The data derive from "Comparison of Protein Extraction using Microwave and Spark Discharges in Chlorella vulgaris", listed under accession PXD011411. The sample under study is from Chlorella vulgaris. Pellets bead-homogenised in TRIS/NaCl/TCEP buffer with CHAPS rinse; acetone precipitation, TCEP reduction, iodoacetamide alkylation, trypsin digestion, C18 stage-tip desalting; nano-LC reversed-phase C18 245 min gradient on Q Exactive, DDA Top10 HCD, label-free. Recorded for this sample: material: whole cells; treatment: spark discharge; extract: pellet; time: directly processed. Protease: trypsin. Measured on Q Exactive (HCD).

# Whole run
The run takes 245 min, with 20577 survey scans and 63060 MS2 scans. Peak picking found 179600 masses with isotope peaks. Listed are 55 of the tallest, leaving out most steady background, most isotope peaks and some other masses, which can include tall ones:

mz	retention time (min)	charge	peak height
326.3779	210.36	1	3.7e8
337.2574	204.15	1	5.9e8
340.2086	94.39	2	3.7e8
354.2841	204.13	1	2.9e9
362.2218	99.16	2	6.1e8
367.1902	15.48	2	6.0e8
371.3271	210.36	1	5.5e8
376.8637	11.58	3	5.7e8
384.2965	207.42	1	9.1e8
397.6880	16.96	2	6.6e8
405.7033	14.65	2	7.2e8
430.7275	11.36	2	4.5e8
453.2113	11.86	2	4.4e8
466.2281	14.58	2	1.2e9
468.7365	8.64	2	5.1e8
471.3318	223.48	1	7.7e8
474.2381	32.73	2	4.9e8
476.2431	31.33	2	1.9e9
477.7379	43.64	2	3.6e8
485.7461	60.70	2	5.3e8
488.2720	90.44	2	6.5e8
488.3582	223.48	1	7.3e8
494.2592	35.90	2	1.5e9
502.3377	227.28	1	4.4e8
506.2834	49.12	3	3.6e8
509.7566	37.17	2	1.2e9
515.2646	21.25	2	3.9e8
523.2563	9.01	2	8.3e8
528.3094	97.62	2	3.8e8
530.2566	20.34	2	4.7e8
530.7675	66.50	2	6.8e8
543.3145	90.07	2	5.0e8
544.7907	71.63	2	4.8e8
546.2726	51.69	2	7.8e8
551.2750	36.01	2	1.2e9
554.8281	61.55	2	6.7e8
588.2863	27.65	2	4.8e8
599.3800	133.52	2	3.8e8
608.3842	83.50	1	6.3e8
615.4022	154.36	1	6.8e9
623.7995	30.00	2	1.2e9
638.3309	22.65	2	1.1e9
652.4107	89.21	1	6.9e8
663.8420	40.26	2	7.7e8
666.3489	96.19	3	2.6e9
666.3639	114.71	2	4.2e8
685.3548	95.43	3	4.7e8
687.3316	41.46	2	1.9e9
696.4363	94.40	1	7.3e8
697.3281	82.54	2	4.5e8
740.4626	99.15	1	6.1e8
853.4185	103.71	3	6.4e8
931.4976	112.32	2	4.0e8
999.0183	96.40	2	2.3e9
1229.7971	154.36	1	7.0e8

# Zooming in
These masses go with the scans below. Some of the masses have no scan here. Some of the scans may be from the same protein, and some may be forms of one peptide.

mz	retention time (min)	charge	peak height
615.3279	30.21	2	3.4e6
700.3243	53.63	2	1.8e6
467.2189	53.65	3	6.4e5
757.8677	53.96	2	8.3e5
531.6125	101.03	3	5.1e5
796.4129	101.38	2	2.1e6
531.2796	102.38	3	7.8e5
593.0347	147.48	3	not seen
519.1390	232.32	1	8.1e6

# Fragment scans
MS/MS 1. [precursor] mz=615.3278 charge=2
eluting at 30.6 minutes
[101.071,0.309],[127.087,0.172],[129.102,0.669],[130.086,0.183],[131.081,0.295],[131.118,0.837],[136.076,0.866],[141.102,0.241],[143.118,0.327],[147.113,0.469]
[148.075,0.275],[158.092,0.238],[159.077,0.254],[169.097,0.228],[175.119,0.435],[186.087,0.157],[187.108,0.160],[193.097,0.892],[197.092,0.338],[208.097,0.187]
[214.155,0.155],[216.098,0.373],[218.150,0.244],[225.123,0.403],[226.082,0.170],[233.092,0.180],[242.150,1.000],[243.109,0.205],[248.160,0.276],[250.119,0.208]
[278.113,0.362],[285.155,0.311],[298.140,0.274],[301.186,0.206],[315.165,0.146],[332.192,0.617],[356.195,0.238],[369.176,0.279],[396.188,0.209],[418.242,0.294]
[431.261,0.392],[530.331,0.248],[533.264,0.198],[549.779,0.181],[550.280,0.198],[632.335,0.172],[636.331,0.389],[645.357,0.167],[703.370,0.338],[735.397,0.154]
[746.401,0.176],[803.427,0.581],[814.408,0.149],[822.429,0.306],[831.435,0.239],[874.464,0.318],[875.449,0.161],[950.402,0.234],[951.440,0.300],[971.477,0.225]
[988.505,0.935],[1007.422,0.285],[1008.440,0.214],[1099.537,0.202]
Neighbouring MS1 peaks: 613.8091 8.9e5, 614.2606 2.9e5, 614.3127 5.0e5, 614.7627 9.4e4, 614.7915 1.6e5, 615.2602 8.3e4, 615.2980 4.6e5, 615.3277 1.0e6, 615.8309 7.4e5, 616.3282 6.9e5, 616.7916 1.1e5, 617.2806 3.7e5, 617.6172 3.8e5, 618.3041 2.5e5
Fragment assignments:
m/z 147.11: y1
m/z 218.15: y2
m/z 332.19: y3
m/z 431.26: y4
m/z 530.33: y5
m/z 645.36: y6
m/z 746.40: y7
m/z 803.43: y8
m/z 874.46: y9
m/z 988.51: y10
m/z 242.15: b2
m/z 356.20: b3
m/z 129.10: y1-H2O
m/z 130.09: y1-NH3
m/z 315.17: y3-NH3
m/z 971.48: y10-NH3
m/z 1099.54: y11-NH3
m/z 549.78: y11-H2O++
m/z 225.12: b2-NH3
m/z 214.16: a2
m/z 243.11: internal-NAG
m/z 285.16: internal-VNA
m/z 101.07: imm. Q
m/z 550.28: y11-H2O++ isotope
Peptide: IQNAGTDVVNAK 99%

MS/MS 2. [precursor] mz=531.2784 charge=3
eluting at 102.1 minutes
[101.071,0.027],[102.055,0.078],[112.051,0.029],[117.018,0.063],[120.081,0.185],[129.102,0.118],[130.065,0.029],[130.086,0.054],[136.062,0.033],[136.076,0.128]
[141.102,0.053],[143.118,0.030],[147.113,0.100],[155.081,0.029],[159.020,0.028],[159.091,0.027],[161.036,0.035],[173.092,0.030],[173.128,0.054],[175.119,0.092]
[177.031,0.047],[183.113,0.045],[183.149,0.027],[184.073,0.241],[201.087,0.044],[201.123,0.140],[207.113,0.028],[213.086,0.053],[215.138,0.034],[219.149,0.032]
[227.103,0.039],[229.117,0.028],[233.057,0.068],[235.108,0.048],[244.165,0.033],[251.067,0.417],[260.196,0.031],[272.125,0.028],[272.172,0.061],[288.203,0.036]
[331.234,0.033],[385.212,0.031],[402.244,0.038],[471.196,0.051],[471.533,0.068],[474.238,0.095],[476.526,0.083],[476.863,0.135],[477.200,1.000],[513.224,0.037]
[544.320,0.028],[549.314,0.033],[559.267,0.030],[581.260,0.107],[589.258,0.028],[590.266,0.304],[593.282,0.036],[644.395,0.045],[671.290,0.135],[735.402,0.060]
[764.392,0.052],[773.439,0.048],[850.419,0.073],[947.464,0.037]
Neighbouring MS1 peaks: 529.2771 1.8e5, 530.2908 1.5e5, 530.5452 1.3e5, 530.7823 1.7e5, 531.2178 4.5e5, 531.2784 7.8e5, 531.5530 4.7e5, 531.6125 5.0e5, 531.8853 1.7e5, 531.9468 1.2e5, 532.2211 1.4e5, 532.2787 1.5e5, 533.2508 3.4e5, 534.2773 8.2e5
Fragment assignments:
m/z 147.11: y1
m/z 260.20: y2
m/z 331.23: y3
m/z 644.40: y6
m/z 773.44: y7
m/z 201.12: b2
m/z 129.10: y1-H2O
m/z 130.09: y1-NH3
m/z 183.11: b2-H2O
m/z 173.13: a2
m/z 244.17: a3
m/z 102.06: imm. E
m/z 136.08: imm. Y
Peptide: VTAYTGPEELAEALK 90%

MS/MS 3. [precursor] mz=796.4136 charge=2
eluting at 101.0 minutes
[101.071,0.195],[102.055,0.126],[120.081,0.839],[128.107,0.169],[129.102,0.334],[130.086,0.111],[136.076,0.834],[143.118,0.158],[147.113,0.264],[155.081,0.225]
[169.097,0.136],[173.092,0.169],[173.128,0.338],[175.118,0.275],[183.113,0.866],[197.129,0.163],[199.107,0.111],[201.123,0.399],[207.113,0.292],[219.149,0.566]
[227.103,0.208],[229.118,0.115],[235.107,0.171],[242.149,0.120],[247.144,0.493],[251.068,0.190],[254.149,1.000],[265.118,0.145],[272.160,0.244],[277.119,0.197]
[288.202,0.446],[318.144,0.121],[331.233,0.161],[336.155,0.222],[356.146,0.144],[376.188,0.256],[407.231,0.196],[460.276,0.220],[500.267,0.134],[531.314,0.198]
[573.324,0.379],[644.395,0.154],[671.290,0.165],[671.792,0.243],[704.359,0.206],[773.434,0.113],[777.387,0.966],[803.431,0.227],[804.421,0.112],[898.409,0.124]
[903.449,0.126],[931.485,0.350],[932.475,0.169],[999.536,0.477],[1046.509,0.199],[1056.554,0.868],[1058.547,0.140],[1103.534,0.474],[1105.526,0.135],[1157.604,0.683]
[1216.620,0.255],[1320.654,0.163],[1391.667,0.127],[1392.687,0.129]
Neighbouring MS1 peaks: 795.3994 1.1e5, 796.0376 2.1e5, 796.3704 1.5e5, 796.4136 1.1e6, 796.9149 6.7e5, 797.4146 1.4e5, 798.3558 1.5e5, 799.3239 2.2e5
The same neutral mass as scan 2, in a different charge state. Recurring here: that scan's b2, y1, y3, y6 and y7.
Fragment assignments:
m/z 147.11: y1
m/z 331.23: y3
m/z 460.28: y4
m/z 531.31: y5
m/z 644.40: y6
m/z 773.43: y7
m/z 999.54: y9
m/z 500.27: y9++
m/z 1056.55: y10
m/z 1157.60: y11
m/z 1320.65: y12
m/z 201.12: b2
m/z 272.16: b3
m/z 129.10: y1-H2O
m/z 130.09: y1-NH3
m/z 183.11: b2-H2O
m/z 254.15: b3-H2O
m/z 173.13: a2
m/z 318.14: internal-TAY-H2O
m/z 336.16: internal-TAY
m/z 356.15: internal-PEE
m/z 102.06: imm. E
m/z 136.08: imm. Y
Peptide: VTAYTGPEELAEALK 99%

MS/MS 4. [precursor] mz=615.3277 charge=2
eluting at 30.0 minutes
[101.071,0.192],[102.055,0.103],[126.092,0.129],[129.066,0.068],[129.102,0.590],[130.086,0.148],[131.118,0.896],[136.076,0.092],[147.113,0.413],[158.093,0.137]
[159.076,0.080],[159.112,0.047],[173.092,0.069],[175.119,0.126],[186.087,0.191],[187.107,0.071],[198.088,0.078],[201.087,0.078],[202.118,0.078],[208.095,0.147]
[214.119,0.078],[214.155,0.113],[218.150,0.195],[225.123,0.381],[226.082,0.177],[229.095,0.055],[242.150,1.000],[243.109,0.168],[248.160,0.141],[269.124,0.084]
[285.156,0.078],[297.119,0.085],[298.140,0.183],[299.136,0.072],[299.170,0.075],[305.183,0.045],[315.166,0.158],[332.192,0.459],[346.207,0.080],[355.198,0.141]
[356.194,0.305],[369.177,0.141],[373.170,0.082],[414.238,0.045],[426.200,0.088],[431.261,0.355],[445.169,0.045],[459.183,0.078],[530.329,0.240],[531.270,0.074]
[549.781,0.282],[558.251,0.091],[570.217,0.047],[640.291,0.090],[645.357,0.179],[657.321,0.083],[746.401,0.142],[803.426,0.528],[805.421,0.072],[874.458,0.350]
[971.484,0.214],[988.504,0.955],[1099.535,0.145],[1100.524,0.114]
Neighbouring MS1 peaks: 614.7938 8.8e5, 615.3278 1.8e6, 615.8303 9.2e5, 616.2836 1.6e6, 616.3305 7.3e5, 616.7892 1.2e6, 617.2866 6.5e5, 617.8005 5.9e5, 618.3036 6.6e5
Same precursor as scan 1. The peaks in common include that scan's y3, y4, y5, y6, y7, y8, y9 and y10.
Fragment assignments:
m/z 147.11: y1
m/z 218.15: y2
m/z 332.19: y3
m/z 431.26: y4
m/z 530.33: y5
m/z 645.36: y6
m/z 746.40: y7
m/z 803.43: y8
m/z 874.46: y9
m/z 988.50: y10
m/z 242.15: b2
m/z 356.19: b3
m/z 129.10: y1-H2O
m/z 130.09: y1-NH3
m/z 315.17: y3-NH3
m/z 414.24: y4-NH3
m/z 971.48: y10-NH3
m/z 1099.54: y11-NH3
m/z 549.78: y11-H2O++
m/z 225.12: b2-NH3
m/z 214.16: a2
m/z 129.07: internal-AG
m/z 158.09: internal-NA-CO
m/z 159.08: internal-GT
m/z 186.09: internal-NA
m/z 214.12: internal-VN
m/z 243.11: internal-QN
m/z 285.16: internal-VNA
m/z 373.17: internal-GTDV
m/z 101.07: imm. Q
Peptide: IQNAGTDVVNAK 99%

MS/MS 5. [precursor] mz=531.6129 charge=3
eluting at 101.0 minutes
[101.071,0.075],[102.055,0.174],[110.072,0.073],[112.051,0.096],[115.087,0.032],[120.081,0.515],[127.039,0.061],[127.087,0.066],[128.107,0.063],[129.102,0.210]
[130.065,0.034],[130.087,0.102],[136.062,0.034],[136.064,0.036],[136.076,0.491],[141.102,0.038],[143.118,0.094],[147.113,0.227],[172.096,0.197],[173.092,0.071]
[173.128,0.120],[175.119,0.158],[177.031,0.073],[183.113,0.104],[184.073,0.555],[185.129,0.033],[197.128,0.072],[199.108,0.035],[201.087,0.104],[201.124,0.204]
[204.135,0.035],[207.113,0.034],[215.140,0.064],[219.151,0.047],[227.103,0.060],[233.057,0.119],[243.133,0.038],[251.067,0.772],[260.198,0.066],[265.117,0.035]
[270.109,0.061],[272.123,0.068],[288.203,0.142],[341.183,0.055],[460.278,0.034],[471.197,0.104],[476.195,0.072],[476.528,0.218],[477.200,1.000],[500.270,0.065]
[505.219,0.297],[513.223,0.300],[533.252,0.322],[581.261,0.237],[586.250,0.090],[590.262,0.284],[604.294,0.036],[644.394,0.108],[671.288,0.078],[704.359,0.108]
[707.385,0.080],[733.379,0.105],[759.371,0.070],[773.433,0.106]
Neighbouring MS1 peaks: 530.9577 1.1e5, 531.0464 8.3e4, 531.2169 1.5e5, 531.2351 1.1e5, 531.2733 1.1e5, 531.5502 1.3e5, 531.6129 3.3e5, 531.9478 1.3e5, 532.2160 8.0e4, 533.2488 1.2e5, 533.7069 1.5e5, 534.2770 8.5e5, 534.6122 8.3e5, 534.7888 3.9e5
Fragment assignments:
m/z 147.11: y1
m/z 260.20: y2
m/z 460.28: y4
m/z 644.39: y6
m/z 773.43: y7
m/z 500.27: y9++
m/z 201.12: b2
m/z 129.10: y1-H2O
m/z 130.09: y1-NH3
m/z 183.11: b2-H2O
m/z 173.13: a2
m/z 102.06: imm. E
m/z 136.08: imm. Y
Peptide: VTAYTGPEELAEALK via the M+1 peak 90%

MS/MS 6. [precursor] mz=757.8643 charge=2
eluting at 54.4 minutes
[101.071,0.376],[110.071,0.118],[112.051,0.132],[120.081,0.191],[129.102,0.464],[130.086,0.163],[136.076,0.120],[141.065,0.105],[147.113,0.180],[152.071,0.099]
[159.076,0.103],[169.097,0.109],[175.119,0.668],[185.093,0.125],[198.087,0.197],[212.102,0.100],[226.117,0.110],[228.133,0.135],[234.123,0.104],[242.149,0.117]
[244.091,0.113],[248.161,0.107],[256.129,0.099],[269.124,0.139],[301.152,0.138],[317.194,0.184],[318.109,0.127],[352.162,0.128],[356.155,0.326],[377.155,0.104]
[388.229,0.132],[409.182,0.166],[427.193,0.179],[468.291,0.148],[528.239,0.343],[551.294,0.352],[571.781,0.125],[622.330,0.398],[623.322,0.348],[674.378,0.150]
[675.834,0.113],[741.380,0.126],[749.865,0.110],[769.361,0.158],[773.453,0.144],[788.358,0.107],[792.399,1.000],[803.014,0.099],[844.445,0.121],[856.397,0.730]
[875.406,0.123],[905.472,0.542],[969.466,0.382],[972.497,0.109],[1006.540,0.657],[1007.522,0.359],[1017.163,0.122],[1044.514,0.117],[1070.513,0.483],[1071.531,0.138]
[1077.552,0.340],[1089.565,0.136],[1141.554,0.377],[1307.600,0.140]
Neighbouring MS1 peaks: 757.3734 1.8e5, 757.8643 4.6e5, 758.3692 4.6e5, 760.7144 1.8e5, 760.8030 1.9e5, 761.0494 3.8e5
Fragment assignments:
m/z 175.12: y1
m/z 317.19: y3
m/z 388.23: y4
m/z 551.29: y5
m/z 622.33: y6
m/z 769.36: y7
m/z 856.40: y8
m/z 969.47: y9
m/z 1070.51: y10
m/z 1141.55: y11
m/z 792.40: y8-CH4SO
m/z 212.10: b3-H2O
m/z 269.12: b4-H2O
m/z 356.16: b5-H2O
m/z 427.19: b6-H2O
m/z 528.24: b7-H2O
m/z 875.41: b10-H2O
m/z 101.07: a2
m/z 136.08: imm. Y
Peptide: AGTGSATLSM(+15.99)AYAAAR 99%

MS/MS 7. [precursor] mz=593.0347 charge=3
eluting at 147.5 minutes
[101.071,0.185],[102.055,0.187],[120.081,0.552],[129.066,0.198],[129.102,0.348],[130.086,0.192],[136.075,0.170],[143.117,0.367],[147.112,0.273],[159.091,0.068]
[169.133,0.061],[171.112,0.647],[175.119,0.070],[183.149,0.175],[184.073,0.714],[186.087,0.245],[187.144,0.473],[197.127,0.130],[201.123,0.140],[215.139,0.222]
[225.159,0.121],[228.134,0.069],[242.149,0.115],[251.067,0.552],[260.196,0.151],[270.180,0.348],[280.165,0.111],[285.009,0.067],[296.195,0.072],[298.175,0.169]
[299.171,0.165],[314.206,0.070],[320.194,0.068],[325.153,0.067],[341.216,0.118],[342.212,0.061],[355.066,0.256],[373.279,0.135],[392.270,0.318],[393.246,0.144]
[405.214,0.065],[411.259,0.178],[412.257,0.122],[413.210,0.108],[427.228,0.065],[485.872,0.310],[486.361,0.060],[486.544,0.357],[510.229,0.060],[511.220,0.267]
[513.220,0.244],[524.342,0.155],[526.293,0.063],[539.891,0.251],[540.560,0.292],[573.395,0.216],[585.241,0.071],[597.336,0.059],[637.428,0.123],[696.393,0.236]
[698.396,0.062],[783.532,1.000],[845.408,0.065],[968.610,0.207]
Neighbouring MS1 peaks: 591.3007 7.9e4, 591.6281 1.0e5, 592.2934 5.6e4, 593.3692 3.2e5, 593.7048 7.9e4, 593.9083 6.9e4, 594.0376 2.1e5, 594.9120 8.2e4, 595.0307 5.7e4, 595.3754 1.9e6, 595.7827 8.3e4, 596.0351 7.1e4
Fragment assignments:
m/z 147.11: y1
m/z 260.20: y2
m/z 373.28: y3
m/z 187.14: y3++
m/z 486.36: y4
m/z 573.40: y5
m/z 783.53: y7
m/z 392.27: y7++
m/z 968.61: y9
m/z 171.11: b2
m/z 270.18: b3
m/z 129.10: y1-H2O
m/z 130.09: y1-NH3
m/z 143.12: a2
m/z 186.09: internal-AGG
m/z 228.13: internal-GGI
m/z 242.15: internal-LGA
m/z 280.17: internal-PLS-H2O
m/z 296.20: internal-LSL-H2O
m/z 298.18: internal-PLS
m/z 299.17: internal-IGQ
m/z 314.21: internal-LSL
m/z 341.22: internal-AVLG
m/z 411.26: internal-PLSL
m/z 524.34: internal-PLSLL
m/z 637.43: internal-PLSLLL
m/z 101.07: imm. Q
Peptide: VAVLGAAGGIGQPLSLLLK 99%

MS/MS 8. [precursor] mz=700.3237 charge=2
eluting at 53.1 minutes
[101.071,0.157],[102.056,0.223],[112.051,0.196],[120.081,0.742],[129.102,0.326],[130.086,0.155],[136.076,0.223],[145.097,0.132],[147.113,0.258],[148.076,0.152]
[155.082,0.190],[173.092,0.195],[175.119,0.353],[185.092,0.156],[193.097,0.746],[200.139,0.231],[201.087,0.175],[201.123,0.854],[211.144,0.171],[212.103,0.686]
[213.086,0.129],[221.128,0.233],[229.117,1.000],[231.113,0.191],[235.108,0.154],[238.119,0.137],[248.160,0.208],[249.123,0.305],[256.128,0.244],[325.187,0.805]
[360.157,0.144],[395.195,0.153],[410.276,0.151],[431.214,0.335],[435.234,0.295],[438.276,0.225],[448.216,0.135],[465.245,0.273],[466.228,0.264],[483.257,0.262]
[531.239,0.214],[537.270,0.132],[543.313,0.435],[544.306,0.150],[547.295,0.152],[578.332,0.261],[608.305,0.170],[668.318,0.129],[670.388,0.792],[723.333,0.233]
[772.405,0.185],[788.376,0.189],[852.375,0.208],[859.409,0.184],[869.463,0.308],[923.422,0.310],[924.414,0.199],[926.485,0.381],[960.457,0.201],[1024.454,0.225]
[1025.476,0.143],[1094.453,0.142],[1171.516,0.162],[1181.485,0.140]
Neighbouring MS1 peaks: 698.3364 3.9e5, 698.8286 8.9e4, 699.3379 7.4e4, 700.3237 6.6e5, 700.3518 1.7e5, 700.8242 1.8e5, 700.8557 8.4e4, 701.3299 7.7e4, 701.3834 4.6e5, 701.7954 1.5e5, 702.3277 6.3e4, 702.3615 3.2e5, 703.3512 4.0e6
Fragment assignments:
m/z 147.11: y1
m/z 248.16: y2
m/z 395.20: y3
m/z 466.23: y4
m/z 537.27: y5
m/z 608.31: y6
m/z 723.33: y7
m/z 852.38: y8
m/z 923.42: y9
m/z 1024.45: y10
m/z 1171.52: y11
m/z 229.12: b2
m/z 129.10: y1-H2O
m/z 130.09: y1-NH3
m/z 448.22: y4-H2O
m/z 544.31: y6-CH4SO
m/z 788.38: y8-CH4SO
m/z 859.41: y9-CH4SO
m/z 960.46: y10-CH4SO
m/z 201.12: a2
m/z 102.06: imm. E
m/z 120.08: imm. F
Peptide: VEFTAEDAAAM(+15.99)TK 99%

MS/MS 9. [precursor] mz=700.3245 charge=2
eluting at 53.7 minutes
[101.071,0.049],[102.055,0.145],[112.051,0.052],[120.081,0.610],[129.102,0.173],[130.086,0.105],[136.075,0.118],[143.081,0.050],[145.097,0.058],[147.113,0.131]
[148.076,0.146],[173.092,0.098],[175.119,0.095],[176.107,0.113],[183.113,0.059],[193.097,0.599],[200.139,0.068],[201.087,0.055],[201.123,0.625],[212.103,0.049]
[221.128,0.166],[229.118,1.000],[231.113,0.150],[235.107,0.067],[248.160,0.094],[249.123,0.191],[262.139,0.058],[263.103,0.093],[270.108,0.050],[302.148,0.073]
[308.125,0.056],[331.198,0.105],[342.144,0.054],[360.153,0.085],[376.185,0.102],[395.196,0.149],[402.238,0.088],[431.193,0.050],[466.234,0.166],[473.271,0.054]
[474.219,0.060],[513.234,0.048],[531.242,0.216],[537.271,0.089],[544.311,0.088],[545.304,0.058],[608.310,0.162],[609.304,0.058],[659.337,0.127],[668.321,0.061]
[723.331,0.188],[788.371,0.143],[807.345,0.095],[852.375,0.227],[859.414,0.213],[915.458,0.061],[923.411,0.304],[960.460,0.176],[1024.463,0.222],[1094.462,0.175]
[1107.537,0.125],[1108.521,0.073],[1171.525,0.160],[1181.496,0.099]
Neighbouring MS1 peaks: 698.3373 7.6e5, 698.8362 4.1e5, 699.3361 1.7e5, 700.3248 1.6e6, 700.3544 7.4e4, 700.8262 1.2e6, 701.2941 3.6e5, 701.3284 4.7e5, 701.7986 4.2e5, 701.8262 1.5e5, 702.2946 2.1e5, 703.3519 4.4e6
Same precursor as scan 8. The peaks in common include scan 8's y4, y5, y6, y7, y8, y9, y10 and y11.
Fragment assignments:
m/z 147.11: y1
m/z 248.16: y2
m/z 395.20: y3
m/z 466.23: y4
m/z 537.27: y5
m/z 608.31: y6
m/z 723.33: y7
m/z 852.38: y8
m/z 923.41: y9
m/z 1024.46: y10
m/z 1171.53: y11
m/z 229.12: b2
m/z 376.19: b3
m/z 129.10: y1-H2O
m/z 130.09: y1-NH3
m/z 331.20: y3-CH4SO
m/z 473.27: y5-CH4SO
m/z 544.31: y6-CH4SO
m/z 659.34: y7-CH4SO
m/z 859.41: y9-CH4SO
m/z 960.46: y10-CH4SO
m/z 1107.54: y11-CH4SO
m/z 201.12: a2
m/z 668.32: p-CH4SO++
m/z 143.08: internal-AA
m/z 145.10: internal-TA-CO
m/z 173.09: internal-TA
m/z 201.09: internal-AE
m/z 221.13: internal-FT-CO
m/z 231.11: internal-FT-H2O
m/z 249.12: internal-FT
m/z 102.06: imm. E
m/z 120.08: imm. F
Peptide: VEFTAEDAAAM(+15.99)TK 99%

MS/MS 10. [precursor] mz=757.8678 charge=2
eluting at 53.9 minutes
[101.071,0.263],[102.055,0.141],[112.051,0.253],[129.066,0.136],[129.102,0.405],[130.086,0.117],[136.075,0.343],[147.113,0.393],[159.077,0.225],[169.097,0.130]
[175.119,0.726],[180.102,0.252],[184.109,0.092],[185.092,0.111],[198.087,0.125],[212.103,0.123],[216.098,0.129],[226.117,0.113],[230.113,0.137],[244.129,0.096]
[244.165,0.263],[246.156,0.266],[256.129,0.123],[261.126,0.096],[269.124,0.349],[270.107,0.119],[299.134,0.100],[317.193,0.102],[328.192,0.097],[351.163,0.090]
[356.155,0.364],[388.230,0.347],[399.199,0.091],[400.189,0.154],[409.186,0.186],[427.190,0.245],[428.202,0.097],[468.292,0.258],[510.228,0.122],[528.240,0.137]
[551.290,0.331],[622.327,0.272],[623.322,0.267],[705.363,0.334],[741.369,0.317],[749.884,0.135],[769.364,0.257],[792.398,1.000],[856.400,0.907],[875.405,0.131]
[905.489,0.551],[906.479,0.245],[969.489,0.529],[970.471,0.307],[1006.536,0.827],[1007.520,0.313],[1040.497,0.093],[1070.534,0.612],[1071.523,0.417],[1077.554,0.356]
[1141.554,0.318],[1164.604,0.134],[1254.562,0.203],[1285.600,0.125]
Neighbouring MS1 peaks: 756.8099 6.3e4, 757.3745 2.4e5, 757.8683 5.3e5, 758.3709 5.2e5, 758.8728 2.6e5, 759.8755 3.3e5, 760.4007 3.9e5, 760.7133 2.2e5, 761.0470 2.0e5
The same precursor as scan 6. Recurring here: scan 6's y3, y4, y5, y6, y7, y8, y10 and y11.
Fragment assignments:
m/z 175.12: y1
m/z 246.16: y2
m/z 317.19: y3
m/z 388.23: y4
m/z 551.29: y5
m/z 622.33: y6
m/z 769.36: y7
m/z 856.40: y8
m/z 969.49: y9
m/z 1070.53: y10
m/z 1141.55: y11
m/z 129.07: b2
m/z 230.11: b3
m/z 705.36: y7-CH4SO
m/z 792.40: y8-CH4SO
m/z 905.49: y9-CH4SO
m/z 1006.54: y10-CH4SO
m/z 1164.60: y12-CH4SO
m/z 212.10: b3-H2O
m/z 269.12: b4-H2O
m/z 356.16: b5-H2O
m/z 427.19: b6-H2O
m/z 528.24: b7-H2O
m/z 875.41: b10-H2O
m/z 101.07: a2
m/z 159.08: internal-GT
m/z 198.09: internal-GTG-H2O
m/z 216.10: internal-GTG
m/z 136.08: imm. Y
Peptide: AGTGSATLSM(+15.99)AYAAAR 99%

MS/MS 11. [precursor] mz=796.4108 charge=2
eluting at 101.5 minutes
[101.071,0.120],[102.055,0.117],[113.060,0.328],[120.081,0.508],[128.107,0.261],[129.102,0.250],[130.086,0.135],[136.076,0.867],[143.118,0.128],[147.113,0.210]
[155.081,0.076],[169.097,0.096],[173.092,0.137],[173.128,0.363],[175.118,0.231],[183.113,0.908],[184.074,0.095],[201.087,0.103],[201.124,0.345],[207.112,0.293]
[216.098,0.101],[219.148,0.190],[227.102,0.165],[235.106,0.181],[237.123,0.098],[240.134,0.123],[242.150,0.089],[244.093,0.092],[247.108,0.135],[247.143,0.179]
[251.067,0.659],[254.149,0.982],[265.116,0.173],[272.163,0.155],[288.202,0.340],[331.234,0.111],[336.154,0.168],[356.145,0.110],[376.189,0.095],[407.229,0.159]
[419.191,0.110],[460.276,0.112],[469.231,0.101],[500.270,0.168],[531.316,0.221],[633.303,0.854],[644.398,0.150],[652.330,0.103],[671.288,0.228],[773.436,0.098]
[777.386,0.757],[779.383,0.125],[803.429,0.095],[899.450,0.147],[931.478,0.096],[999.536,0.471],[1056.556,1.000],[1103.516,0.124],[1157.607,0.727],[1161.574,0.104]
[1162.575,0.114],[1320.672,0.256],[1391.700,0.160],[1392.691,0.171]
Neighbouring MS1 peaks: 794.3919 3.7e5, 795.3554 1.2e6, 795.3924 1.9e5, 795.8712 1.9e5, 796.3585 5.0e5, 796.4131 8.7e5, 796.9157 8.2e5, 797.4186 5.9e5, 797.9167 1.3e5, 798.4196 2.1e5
Same precursor as scan 3. Shared peaks include that scan's y5, y6, y7, y9, y9++, y10, y11 and y12.
Fragment assignments:
m/z 147.11: y1
m/z 331.23: y3
m/z 460.28: y4
m/z 531.32: y5
m/z 644.40: y6
m/z 773.44: y7
m/z 999.54: y9
m/z 500.27: y9++
m/z 1056.56: y10
m/z 1157.61: y11
m/z 1320.67: y12
m/z 1391.70: y13
m/z 201.12: b2
m/z 272.16: b3
m/z 129.10: y1-H2O
m/z 130.09: y1-NH3
m/z 652.33: y12-NH3++
m/z 183.11: b2-H2O
m/z 254.15: b3-H2O
m/z 173.13: a2
m/z 155.08: internal-GP
m/z 173.09: internal-TA
m/z 201.09: internal-AE
m/z 207.11: internal-AY-CO
m/z 227.10: internal-PE
m/z 235.11: internal-AY
m/z 237.12: internal-YT-CO
m/z 247.11: internal-YT-H2O
m/z 265.12: internal-YT
m/z 336.15: internal-TAY
m/z 356.15: internal-PEE
m/z 419.19: internal-YTGP
m/z 469.23: internal-PEEL
m/z 102.06: imm. E
m/z 136.08: imm. Y
Peptide: VTAYTGPEELAEALK 99%

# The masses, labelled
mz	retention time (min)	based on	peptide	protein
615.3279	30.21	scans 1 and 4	IQNAGTDVVNAK	Malate dehydrogenase (A0A9D4YWQ9)
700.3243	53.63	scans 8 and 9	VEFTAEDAAAM(+15.99)TK	Malate dehydrogenase (A0A9D4YWQ9)
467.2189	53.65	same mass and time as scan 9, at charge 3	VEFTAEDAAAM(+15.99)TK	Malate dehydrogenase (A0A9D4YWQ9)
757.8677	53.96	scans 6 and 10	AGTGSATLSM(+15.99)AYAAAR	Malate dehydrogenase (A0A9D4YWQ9)
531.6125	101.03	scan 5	VTAYTGPEELAEALK via the M+1 peak	Malate dehydrogenase (A0A9D4YWQ9)
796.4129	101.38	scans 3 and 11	VTAYTGPEELAEALK	Malate dehydrogenase (A0A9D4YWQ9)
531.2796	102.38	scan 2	VTAYTGPEELAEALK	Malate dehydrogenase (A0A9D4YWQ9)
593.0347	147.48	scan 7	VAVLGAAGGIGQPLSLLLK	Malate dehydrogenase (A0A9D4YWQ9)
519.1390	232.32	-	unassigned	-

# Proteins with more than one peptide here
- Scans 1, 2, 3, 4, 5, 6, 7, 8, 9, 10 and 11: 5 peptides of Malate dehydrogenase (D9Q98_005770, A0A9D4YWQ9). These scans cover residues 56-74, 106-120, 245-257 and 259-286 of its 367 residues.